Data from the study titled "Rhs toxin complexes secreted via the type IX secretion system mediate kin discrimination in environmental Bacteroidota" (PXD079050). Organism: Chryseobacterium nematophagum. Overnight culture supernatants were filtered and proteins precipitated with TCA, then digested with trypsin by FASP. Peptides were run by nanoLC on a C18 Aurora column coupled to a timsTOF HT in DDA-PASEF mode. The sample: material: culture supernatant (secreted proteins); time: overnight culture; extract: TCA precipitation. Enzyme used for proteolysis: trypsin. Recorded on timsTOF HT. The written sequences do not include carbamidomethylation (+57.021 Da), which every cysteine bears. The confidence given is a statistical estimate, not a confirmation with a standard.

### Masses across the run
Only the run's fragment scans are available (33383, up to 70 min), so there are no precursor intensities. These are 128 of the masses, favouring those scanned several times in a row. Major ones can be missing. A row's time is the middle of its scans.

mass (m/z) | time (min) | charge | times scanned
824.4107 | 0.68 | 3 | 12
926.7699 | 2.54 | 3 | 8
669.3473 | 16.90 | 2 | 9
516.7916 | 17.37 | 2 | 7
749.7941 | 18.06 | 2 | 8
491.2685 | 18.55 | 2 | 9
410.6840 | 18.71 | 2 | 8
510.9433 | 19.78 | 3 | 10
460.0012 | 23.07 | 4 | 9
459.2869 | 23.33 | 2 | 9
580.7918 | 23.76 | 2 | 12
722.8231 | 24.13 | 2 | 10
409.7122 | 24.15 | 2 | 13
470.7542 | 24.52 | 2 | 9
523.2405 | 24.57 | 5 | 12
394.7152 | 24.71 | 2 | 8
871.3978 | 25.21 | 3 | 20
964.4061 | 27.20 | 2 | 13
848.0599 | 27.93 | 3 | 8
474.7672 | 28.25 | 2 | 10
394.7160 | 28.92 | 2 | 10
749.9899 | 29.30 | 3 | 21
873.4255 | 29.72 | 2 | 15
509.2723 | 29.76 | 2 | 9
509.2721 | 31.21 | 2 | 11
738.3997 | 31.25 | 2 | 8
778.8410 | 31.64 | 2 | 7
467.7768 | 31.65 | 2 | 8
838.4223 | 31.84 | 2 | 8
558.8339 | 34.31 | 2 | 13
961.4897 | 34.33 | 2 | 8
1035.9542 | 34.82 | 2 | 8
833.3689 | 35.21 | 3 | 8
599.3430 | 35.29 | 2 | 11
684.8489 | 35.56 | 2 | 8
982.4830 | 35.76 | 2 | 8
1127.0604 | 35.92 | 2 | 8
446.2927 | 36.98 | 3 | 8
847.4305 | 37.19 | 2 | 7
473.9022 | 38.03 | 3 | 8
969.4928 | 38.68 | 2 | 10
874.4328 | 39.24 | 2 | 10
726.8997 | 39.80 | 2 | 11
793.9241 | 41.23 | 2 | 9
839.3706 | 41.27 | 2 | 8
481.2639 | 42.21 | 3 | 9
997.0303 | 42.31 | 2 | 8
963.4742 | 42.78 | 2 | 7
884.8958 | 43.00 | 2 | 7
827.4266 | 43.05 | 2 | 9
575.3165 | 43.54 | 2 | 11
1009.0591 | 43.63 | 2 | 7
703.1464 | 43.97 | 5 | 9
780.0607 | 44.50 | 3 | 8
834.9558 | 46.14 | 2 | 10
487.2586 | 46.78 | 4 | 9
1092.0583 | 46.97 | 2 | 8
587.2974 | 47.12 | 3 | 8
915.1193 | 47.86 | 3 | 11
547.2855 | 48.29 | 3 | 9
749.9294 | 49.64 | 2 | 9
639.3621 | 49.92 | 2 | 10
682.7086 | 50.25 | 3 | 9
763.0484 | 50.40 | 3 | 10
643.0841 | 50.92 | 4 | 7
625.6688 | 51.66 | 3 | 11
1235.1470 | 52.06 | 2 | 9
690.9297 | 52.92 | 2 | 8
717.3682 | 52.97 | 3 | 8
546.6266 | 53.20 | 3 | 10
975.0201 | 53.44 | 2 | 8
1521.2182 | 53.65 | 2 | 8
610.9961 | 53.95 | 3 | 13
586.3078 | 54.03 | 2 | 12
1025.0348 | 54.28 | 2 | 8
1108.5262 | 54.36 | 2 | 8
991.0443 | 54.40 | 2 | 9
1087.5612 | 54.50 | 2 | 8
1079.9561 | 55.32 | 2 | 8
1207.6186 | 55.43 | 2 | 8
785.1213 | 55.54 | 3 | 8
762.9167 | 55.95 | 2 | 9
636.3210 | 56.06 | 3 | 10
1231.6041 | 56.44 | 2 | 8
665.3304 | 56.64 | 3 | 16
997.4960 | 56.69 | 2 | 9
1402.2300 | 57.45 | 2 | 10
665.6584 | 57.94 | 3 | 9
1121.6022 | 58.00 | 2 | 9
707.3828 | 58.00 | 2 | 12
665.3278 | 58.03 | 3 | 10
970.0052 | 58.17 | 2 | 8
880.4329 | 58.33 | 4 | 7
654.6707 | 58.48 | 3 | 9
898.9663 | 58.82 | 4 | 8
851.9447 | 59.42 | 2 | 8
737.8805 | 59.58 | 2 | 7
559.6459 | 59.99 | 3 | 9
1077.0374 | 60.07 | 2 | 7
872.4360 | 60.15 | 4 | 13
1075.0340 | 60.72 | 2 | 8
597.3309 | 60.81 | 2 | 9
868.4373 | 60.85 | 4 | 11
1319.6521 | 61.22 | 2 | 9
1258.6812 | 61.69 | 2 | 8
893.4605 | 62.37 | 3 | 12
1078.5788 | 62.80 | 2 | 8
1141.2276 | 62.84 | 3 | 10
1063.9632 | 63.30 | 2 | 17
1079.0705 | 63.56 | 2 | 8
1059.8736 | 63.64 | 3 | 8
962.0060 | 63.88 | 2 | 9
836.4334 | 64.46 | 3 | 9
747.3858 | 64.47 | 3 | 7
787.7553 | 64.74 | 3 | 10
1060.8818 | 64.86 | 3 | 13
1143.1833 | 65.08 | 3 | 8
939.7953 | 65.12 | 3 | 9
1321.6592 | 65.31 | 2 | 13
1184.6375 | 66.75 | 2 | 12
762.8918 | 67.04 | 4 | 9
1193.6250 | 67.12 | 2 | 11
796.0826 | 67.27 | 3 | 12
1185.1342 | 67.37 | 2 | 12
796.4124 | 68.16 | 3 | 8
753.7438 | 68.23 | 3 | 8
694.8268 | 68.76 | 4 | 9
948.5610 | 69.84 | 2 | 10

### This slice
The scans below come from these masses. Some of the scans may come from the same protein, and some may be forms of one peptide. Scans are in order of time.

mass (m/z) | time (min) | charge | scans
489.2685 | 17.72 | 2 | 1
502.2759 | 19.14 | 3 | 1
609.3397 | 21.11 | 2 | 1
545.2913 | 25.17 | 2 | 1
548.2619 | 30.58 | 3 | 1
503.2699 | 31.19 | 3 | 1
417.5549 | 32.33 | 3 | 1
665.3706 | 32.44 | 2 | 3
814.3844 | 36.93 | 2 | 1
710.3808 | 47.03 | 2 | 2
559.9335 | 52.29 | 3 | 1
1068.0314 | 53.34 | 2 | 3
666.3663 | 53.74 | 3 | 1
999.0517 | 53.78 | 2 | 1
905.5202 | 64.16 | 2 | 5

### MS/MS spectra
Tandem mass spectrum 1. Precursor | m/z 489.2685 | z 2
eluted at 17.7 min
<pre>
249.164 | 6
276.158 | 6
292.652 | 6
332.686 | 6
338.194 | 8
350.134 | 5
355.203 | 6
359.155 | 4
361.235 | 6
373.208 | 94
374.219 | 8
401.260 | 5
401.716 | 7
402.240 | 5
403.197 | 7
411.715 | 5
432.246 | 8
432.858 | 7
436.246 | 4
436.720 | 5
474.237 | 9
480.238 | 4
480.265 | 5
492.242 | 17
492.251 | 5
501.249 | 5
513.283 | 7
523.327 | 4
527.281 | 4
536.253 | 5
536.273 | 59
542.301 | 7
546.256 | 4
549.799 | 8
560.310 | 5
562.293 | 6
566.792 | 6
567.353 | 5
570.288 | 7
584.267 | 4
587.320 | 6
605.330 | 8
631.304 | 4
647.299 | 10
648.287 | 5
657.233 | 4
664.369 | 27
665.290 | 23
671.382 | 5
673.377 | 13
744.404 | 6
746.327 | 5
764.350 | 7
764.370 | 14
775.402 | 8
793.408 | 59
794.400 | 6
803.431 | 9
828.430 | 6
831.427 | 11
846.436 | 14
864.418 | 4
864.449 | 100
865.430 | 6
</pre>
Explained peaks: 864.45 is y7, 373.21 is y3, 793.41 is y6, 536.27 is y4, 664.37 is y5, 846.44 is y7-H2O, 831.43 is b7, 803.43 is a7, 775.40 is y6-H2O, 605.33 is b5, 332.69 is y5^2, 355.20 is y3-H2O, 587.32 is b5-H2O, 276.16 is y2, 480.27 is parent-H2O^2
Likeliest peptide: LAEKYPEK
ID confidence: confident
Next best: none found

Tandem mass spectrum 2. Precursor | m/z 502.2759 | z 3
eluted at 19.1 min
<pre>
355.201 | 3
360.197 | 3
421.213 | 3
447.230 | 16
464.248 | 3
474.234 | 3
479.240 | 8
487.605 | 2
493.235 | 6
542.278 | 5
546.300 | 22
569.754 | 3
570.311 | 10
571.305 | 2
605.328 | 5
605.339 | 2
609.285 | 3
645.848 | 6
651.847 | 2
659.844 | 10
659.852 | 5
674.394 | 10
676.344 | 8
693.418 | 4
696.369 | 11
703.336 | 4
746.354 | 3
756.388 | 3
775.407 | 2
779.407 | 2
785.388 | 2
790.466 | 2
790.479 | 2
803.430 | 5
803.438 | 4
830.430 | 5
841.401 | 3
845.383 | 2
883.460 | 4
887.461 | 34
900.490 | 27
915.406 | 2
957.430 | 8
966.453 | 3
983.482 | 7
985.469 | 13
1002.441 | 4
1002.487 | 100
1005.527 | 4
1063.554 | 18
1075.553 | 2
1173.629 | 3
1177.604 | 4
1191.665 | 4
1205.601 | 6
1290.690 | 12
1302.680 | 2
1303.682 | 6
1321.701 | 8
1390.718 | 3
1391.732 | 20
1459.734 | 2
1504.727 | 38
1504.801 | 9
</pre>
Against scan 1, this peptide measures about 527.28 Da heavier. Shared peaks include scan 1's b5. Shifted by that mass: scan 1's y2 to 803.44 (y7 here), y3 to 900.49 (y8 here), y4 to 1063.55 (y9 here), y7 to 1391.73 (y12 here).
Explained peaks: 900.49 is y8, 546.30 is y5, 1391.73 is y12, 1063.55 is y9, 447.23 is y4, 696.37 is y12^2, 674.39 is y6, 605.33 is b5, 803.44 is y7, 883.46 is y8-NH3, 355.20 is PEK internal, 1173.63 is y10-H2O, 360.20 is y3, 651.85 is y11-H2O^2, 1302.68 is y11-H2O
Likeliest peptide: LAEKYPEKVSNAR
ID confidence: confident
Next best: none found

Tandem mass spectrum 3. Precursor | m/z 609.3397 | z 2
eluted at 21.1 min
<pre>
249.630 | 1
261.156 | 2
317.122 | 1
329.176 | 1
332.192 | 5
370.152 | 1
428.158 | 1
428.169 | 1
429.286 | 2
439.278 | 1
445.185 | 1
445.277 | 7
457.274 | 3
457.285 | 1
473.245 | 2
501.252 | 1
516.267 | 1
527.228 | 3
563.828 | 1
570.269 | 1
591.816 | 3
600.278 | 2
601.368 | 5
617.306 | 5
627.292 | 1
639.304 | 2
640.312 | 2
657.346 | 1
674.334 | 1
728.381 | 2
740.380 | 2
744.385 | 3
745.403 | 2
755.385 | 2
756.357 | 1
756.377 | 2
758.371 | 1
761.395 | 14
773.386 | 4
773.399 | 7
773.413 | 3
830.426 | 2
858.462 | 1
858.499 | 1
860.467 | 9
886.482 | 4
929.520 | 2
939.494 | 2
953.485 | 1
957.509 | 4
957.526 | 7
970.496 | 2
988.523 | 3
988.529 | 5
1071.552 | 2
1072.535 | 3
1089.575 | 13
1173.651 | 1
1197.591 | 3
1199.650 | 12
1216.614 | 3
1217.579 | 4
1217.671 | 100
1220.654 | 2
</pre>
Explained peaks: 1217.67 is parent, 761.40 is y7, 1089.58 is y10, 860.47 is y8, 957.53 is b9, 773.40 is b7, 445.28 is y4, 332.19 is y3, 601.37 is y6, 617.31 is b5, 886.48 is b8, 1072.54 is y10-NH3, 988.52 is y9, 457.27 is b4, 261.16 is y2, 600.28 is b5-NH3, 745.40 is a7, 756.38 is b7-NH3, 1071.55 is b10, 929.52 is a9, 755.39 is b7-H2O, 674.33 is b6, 445.19 is QVCG internal
Likeliest peptide: KTQVCGVLANK
ID confidence: confident
Next best: none found

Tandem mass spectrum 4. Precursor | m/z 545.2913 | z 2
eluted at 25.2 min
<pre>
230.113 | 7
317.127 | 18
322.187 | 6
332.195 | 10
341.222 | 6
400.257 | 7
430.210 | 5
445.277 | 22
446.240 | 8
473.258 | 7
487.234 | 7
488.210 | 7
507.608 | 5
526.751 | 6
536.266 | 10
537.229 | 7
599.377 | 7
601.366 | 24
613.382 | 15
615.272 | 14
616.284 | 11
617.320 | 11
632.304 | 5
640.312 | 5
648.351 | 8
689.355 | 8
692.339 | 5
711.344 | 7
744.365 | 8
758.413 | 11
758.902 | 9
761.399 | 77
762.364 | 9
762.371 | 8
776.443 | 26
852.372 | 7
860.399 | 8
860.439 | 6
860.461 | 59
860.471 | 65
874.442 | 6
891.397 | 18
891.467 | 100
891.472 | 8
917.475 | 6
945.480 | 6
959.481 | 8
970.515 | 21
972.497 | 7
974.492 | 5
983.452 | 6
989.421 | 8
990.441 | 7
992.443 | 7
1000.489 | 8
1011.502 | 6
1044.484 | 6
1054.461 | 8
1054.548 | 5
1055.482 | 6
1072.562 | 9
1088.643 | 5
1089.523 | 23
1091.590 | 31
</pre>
Compared with scan 3, this peptide measures about 128.10 Da lighter. The peaks in common include scan 3's y3, y4, y6, y7 and y8.
Explained peaks: 761.40 is y7, 860.46 is y8, 601.37 is y6, 445.28 is y4, 317.13 is VCG internal, 332.20 is y3, 744.37 is y7-NH3, 230.11 is b2, 430.21 is CGVL internal
Likeliest peptide: TQVCGVLANK
ID confidence: confident
Next best: none found

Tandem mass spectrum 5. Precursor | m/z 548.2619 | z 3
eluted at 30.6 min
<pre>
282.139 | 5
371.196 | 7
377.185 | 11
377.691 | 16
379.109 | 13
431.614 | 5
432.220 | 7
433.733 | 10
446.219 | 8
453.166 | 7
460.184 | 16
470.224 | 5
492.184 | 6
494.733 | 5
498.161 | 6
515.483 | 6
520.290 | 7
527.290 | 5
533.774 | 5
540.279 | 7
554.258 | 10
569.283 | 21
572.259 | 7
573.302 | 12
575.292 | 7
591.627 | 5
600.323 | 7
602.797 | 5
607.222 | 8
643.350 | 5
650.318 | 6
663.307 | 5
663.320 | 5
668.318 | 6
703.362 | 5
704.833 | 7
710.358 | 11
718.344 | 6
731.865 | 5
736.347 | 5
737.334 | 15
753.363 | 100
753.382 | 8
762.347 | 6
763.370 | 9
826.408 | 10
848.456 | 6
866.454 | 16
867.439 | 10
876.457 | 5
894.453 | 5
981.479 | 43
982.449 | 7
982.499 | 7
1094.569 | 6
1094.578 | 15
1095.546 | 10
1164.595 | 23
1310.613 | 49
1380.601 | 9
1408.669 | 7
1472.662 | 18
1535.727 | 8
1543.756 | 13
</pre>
Explained peaks: 753.36 is y6, 981.48 is y8, 569.28 is y4, 1472.66 is y12, 460.18 is CAID internal, 866.45 is y7, 379.11 is M[Oxidation]CA internal, 377.19 is y6^2, 433.73 is y7^2, 1408.67 is y12-CH4SO, 432.22 is y3, 1094.57 is y9, 663.32 is y11^2, 736.35 is y6-NH3
Likeliest peptide: GLM[Oxidation]CAIDLPSHEQR
ID confidence: confident
Next best: none found

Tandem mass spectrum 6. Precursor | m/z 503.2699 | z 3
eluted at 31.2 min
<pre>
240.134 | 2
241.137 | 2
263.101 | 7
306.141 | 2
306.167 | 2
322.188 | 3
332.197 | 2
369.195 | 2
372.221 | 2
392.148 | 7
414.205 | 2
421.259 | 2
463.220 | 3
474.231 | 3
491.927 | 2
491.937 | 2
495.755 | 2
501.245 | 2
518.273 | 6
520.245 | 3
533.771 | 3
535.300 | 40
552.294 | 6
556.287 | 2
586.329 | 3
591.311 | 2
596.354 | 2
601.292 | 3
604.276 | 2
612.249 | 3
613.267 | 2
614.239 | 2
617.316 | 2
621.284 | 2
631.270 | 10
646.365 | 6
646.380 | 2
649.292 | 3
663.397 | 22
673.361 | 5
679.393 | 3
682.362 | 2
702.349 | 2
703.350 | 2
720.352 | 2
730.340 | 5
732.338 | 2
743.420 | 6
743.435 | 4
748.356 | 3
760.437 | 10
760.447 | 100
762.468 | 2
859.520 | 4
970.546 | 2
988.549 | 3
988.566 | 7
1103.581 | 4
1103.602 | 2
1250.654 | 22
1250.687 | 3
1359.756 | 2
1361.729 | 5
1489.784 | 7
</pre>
Explained peaks: 760.45 is y6, 535.30 is y4, 663.40 is y5, 1250.65 is y10, 631.27 is b5-H2O, 392.15 is FDE internal, 263.10 is FD internal, 552.29 is y9^2, 743.42 is y6-NH3, 518.27 is y4-NH3, 646.37 is y5-NH3, 730.34 is b6-H2O, 1361.73 is y11-NH3, 1103.58 is y9, 859.52 is y7, 988.55 is y8, 748.36 is b6, 520.25 is b4, 649.29 is b5, 322.19 is y2, 970.55 is y8-H2O, 421.26 is y3, 414.21 is b7-H2O^2, 332.20 is y5^2, 617.32 is y10-NH3^2, 621.28 is a5, 240.13 is b2-H2O
Likeliest peptide: EKFDEVPKNVFR
ID confidence: confident
Next best: none found

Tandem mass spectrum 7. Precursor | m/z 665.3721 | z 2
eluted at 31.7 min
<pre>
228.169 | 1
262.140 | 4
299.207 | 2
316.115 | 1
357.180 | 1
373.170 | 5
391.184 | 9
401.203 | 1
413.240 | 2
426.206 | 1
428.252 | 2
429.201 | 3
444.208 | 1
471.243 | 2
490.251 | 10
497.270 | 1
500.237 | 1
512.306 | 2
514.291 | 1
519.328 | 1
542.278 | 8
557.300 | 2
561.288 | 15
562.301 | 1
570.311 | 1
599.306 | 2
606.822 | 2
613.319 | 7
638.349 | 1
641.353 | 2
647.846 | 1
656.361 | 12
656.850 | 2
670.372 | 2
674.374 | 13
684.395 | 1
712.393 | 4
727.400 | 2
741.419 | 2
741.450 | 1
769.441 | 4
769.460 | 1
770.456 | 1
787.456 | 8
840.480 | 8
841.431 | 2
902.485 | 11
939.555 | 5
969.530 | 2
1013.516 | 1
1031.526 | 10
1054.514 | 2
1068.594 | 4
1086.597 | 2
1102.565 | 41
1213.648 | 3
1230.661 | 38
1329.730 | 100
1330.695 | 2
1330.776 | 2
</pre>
Explained peaks: nothing assigned
Likeliest peptide: not identified

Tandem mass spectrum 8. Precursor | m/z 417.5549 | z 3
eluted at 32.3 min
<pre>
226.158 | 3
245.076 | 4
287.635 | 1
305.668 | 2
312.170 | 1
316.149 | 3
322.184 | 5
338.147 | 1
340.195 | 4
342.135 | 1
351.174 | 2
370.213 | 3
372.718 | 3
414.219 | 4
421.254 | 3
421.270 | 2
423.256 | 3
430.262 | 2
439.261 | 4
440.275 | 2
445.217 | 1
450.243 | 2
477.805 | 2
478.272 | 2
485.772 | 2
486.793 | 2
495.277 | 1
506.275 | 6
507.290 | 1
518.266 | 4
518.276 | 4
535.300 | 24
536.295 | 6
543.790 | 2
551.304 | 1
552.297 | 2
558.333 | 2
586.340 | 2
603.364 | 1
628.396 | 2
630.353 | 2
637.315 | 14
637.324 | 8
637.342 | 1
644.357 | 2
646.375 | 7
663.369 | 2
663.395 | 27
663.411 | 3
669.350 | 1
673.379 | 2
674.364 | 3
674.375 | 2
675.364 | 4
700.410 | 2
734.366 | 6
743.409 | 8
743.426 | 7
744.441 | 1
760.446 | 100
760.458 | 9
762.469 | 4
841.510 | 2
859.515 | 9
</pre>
Relative to scan 6, this peptide measures about 257.15 Da lighter. Recurring here: that scan's y2, y3, y4, y5, y6, y7 and y9^2.
Explained peaks: 760.45 is y6, 663.40 is y5, 535.30 is y4, 859.52 is y7, 743.43 is y6-NH3, 322.18 is y2, 518.28 is y4-NH3, 245.08 is DE internal, 340.20 is PKN internal, 421.25 is y3, 430.26 is y7^2, 586.34 is PKNVF internal, 552.30 is y9^2
Likeliest peptide: FDEVPKNVFR
ID confidence: confident
Next best: none found

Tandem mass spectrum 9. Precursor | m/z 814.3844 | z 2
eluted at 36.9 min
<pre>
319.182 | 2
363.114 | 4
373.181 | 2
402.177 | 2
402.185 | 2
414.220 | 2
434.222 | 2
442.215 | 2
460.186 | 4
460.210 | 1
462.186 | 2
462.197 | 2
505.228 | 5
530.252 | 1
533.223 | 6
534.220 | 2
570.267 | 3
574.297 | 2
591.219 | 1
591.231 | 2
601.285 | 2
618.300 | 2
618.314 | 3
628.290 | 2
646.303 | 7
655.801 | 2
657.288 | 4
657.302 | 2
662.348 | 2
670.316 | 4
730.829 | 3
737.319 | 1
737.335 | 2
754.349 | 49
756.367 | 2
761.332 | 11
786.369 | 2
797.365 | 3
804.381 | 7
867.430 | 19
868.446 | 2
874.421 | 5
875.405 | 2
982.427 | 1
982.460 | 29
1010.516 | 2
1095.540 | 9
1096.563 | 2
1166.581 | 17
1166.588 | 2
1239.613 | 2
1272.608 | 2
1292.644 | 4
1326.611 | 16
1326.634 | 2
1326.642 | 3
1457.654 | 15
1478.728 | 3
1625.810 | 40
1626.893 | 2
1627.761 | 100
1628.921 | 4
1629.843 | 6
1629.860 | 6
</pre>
Explained peaks: 1627.76 is parent, 754.35 is y6, 982.46 is y8, 867.43 is y7, 1166.58 is y10, 1326.61 is y11, 1457.65 is y12, 761.33 is b7, 1095.54 is y9, 646.30 is b6, 533.22 is b5, 874.42 is b8, 505.23 is a5, 363.11 is MCA internal, 460.19 is CAID internal, 618.31 is a6, 570.27 is y4, 434.22 is y7^2, 462.19 is b4, 628.29 is b6-H2O, 657.30 is y5, 737.32 is y6-NH3
Likeliest peptide: GLMCAIDLPSHEQ[Deamidated]R
ID confidence: probable
Next best: none found

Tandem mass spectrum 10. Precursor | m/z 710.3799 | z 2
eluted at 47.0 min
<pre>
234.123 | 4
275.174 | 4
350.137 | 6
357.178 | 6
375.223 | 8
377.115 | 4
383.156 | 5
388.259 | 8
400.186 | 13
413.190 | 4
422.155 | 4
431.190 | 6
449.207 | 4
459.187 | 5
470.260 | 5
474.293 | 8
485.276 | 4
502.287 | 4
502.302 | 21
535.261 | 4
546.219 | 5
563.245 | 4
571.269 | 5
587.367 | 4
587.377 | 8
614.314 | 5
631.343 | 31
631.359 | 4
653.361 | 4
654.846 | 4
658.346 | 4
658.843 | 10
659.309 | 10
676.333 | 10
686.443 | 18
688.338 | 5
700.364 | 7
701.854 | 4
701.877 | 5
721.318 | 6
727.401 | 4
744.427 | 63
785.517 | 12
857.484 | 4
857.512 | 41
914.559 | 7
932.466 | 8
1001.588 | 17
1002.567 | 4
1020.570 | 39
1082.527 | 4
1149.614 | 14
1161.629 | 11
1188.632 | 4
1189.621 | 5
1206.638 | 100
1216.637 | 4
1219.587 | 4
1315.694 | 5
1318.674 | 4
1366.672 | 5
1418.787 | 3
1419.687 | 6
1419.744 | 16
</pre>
Explained peaks: 1206.64 is y10, 744.43 is y6, 857.51 is y7, 1020.57 is y8, 631.34 is y5, 502.30 is y4, 1419.74 is parent, 1149.61 is y9, 400.19 is b4, 659.31 is b6-NH3, 676.33 is b6, 388.26 is y3, 350.14 is GEY internal, 357.18 is LEN internal, 614.31 is y5-NH3, 470.26 is LLEN internal, 1189.62 is y10-NH3, 383.16 is b4-NH3, 546.22 is b5-NH3, 727.40 is y6-NH3, 563.25 is b5, 485.28 is y4-NH3, 275.17 is y2, 1002.57 is y8-H2O, 701.85 is parent-NH3^2, 449.21 is VGEY internal, 653.36 is y11^2, 1188.63 is y10-H2O
Likeliest peptide: NVGEYLLENLQK
ID confidence: confident
Next best: none found

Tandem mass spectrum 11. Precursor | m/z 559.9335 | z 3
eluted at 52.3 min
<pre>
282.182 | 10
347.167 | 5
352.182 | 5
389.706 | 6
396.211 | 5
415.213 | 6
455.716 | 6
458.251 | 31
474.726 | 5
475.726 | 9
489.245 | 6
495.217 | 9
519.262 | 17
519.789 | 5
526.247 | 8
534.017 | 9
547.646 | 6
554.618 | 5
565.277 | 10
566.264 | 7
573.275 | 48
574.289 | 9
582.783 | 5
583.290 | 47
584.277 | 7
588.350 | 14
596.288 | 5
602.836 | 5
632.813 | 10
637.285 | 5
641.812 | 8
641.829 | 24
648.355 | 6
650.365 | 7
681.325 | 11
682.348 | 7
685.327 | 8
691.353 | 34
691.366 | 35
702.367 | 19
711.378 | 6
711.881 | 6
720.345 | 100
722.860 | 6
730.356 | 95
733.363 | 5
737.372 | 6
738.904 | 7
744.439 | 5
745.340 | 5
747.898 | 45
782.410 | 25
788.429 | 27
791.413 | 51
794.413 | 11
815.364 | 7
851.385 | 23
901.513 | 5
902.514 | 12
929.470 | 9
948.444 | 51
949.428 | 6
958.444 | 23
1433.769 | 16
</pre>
Explained peaks: 720.35 is y5, 730.36 is b5, 948.44 is y7, 573.28 is y4, 583.29 is b4, 458.25 is y3, 958.44 is b7, 851.39 is y6, 565.28 is b4-H2O, 566.26 is b4-NH3, 474.73 is y7^2
Likeliest peptide: KYQYFPMFDWPR
ID confidence: confident
Next best: none found

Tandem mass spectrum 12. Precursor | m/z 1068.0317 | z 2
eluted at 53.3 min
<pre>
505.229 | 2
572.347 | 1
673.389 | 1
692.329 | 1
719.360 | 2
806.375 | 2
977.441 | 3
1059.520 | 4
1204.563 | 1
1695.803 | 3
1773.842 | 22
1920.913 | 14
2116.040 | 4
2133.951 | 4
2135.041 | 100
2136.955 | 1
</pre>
Explained peaks: 2135.04 is parent, 1773.84 is y15, 1920.91 is y16, 1059.52 is parent-NH3^2, 977.44 is y8, 719.36 is y6, 505.23 is y4, 572.35 is b5, 673.39 is b6, 1204.56 is y10
Likeliest peptide: LTFPITEENLEETIDNEK
ID confidence: probable
Next best: none found

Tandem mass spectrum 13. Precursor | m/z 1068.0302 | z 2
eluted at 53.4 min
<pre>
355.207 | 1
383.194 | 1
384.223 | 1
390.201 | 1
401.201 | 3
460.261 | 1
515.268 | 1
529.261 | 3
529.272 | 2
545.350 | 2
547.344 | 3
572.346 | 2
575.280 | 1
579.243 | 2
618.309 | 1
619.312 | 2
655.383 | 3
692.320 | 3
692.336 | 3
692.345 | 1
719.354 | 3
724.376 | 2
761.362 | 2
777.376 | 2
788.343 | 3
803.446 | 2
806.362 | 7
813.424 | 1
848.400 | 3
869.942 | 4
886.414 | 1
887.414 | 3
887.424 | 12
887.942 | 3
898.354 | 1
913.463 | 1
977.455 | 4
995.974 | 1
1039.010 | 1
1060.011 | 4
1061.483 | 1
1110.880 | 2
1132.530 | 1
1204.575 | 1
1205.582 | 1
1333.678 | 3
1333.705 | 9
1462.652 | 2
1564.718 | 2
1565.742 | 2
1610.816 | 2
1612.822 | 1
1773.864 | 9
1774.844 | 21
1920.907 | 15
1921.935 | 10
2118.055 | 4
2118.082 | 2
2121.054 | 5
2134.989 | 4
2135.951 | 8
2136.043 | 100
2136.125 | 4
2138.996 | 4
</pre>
Same precursor as scan 12 and at about the same time. The peaks in common include that scan's b5, y6, y8, y10, y15 and y16.
Explained peaks: 1920.91 is y16, 887.42 is y15^2, 1773.86 is y15, 977.46 is y8, 848.40 is y7, 655.38 is b6-H2O, 719.35 is y6, 572.35 is b5, 1462.65 is y12, 1205.58 is y10 M+1, 1204.58 is y10, 1612.82 is b14-H2O, 618.31 is y5, 913.46 is b8-H2O, 390.20 is y3
Likeliest peptide: LTFPITEENLEETIDNEK
ID confidence: confident
Next best: none found

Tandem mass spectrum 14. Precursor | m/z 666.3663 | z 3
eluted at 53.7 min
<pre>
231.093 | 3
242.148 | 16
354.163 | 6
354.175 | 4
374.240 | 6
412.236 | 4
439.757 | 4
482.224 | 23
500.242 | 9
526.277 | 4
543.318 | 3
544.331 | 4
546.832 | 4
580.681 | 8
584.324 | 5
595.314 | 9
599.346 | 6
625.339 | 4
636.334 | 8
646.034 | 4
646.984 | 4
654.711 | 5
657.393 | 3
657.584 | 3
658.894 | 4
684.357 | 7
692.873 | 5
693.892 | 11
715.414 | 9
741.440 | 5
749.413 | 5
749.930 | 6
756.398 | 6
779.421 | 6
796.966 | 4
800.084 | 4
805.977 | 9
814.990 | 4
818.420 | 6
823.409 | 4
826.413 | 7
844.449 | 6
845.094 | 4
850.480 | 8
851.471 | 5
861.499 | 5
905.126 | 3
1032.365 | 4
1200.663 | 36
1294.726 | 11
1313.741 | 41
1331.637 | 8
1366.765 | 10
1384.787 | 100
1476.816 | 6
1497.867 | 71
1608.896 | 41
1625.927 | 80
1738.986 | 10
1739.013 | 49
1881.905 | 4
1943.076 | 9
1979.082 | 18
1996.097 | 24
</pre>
Explained peaks: 1384.79 is y12, 1625.93 is y14, 1497.87 is y13, 1739.01 is y15, 1608.90 is y14-NH3, 1313.74 is y11, 1200.66 is y10, 482.22 is b4-H2O, 242.15 is IQ internal, 1366.77 is y12-H2O, 595.31 is b5-H2O, 715.41 is y6, 500.24 is b4, 684.36 is b6, 354.16 is b3-H2O, 779.42 is b7-H2O, 844.45 is y7, 374.24 is y3, 861.50 is y15-NH3^2, 231.09 is a2, 543.32 is y9^2
Likeliest peptide: EEIQLAIDKIENNINKI
ID confidence: confident
Next best: none found

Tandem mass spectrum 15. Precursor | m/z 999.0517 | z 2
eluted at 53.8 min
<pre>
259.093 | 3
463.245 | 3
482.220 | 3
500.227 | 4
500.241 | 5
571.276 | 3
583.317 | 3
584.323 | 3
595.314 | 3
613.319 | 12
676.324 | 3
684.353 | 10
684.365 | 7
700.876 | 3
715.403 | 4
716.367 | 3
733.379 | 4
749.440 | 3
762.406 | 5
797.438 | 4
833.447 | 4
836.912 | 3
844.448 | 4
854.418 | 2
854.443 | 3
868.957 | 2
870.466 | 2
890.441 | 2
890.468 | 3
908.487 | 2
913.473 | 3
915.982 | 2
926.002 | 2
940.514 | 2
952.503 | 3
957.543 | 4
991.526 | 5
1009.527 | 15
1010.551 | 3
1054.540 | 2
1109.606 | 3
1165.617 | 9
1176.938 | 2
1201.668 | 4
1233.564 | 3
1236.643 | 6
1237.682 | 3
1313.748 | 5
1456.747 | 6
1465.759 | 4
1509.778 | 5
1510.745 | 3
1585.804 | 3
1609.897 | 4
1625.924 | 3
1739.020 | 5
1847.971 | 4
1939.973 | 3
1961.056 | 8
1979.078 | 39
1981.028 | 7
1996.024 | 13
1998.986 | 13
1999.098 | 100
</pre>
The same neutral mass as scan 14, in a different charge state and at about the same time. The peaks in common include scan 14's b4, b6, y6, y7, y11, y14 and y15.
Explained peaks: 613.32 is b5, 684.35 is b6, 500.24 is b4, 1313.75 is y11, 1739.02 is y15, 797.44 is b7, 715.40 is y6, 1847.97 is b16-H2O, 957.54 is y8, 844.45 is y7, 595.31 is b5-H2O, 1625.92 is y14, 1510.75 is b13, 259.09 is b2, 749.44 is y13^2, 482.22 is b4-H2O, 926.00 is y16-NH3^2, 940.51 is y8-NH3
Likeliest peptide: EEIQLAIDKIENNINKI
ID confidence: confident
Next best: none found
Probable co-eluting peptide: LLVSEGYAGVGVYNLSTGAK, charge 2, m/z 999.53; its peaks: 762.41 is b7, 890.47 is b9, 1009.53 is y10, 1165.62 is y12, 1456.75 is y15

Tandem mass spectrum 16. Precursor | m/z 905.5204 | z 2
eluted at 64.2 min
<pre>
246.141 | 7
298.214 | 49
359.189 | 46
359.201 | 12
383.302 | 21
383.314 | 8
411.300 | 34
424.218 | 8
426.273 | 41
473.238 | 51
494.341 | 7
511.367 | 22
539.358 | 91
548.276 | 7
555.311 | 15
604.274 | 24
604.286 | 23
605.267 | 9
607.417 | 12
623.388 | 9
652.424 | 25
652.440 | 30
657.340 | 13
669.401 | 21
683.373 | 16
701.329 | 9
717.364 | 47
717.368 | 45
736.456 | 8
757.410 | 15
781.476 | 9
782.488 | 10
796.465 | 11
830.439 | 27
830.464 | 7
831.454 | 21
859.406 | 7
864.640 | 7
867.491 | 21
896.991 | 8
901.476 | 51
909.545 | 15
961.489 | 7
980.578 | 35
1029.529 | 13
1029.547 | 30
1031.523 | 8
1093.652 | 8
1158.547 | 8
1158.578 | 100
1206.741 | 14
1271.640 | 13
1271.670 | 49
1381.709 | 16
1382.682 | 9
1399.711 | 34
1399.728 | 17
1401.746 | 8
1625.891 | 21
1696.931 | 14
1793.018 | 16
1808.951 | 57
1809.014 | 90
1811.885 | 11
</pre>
Explained peaks: 1158.58 is y10, 539.36 is b5, 901.48 is y8, 473.24 is y4, 298.21 is b3, 1271.67 is y11, 717.36 is y6, 359.19 is y3, 426.27 is ALIQ internal, 980.58 is b9, 411.30 is b4, 1029.55 is y9, 652.44 is b6, 830.44 is y7, 604.27 is y5, 383.30 is a4, 1625.89 is y14, 1399.73 is y12, 1381.71 is y12-H2O, 909.55 is b8, 1206.74 is b11, 1696.93 is y15, 781.48 is b7, 1382.68 is y12-NH3, 1093.65 is b10, 896.99 is parent-NH3^2
Likeliest peptide: LALIQIEQAILMNPDK
ID confidence: confident
Next best: none found

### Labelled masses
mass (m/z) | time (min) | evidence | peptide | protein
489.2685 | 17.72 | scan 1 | LAEKYPEK | L-lysine-epsilon aminotransferase (A0A3M7LD68)
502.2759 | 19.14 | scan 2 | LAEKYPEKVSNAR | L-lysine-epsilon aminotransferase (A0A3M7LD68)
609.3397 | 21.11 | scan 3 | KTQVCGVLANK | L-lysine-epsilon aminotransferase (A0A3M7LD68)
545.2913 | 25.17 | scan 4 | TQVCGVLANK | L-lysine-epsilon aminotransferase (A0A3M7LD68)
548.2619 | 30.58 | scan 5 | GLM[Oxidation]CAIDLPSHEQR | L-lysine-epsilon aminotransferase (A0A3M7LD68)
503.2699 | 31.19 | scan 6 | EKFDEVPKNVFR | L-lysine-epsilon aminotransferase (A0A3M7LD68)
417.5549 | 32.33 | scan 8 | FDEVPKNVFR | L-lysine-epsilon aminotransferase (A0A3M7LD68)
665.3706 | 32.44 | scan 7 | unknown | -
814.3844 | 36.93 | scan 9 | GLMCAIDLPSHEQ[Deamidated]R | L-lysine-epsilon aminotransferase (A0A3M7LD68)
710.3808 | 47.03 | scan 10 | NVGEYLLENLQK | L-lysine-epsilon aminotransferase (A0A3M7LD68)
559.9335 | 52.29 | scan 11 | KYQYFPMFDWPR | L-lysine-epsilon aminotransferase (A0A3M7LD68)
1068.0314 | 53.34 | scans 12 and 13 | LTFPITEENLEETIDNEK | L-lysine-epsilon aminotransferase (A0A3M7LD68)
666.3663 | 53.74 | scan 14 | EEIQLAIDKIENNINKI | L-lysine-epsilon aminotransferase (A0A3M7LD68)
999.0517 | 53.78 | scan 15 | EEIQLAIDKIENNINKI | L-lysine-epsilon aminotransferase (A0A3M7LD68)
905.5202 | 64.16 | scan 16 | LALIQIEQAILMNPDK | L-lysine-epsilon aminotransferase (A0A3M7LD68)

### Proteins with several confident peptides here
- Scans 1, 2, 3, 4, 5, 6, 8, 9, 10, 11, 12, 13, 14, 15 and 16: 12 peptides of L-lysine-epsilon aminotransferase (D1632_10560, A0A3M7LD68). These scans cover residues 173-184, 190-223, 293-315, 352-376, 379-392 and 425-441 of its 441 residues.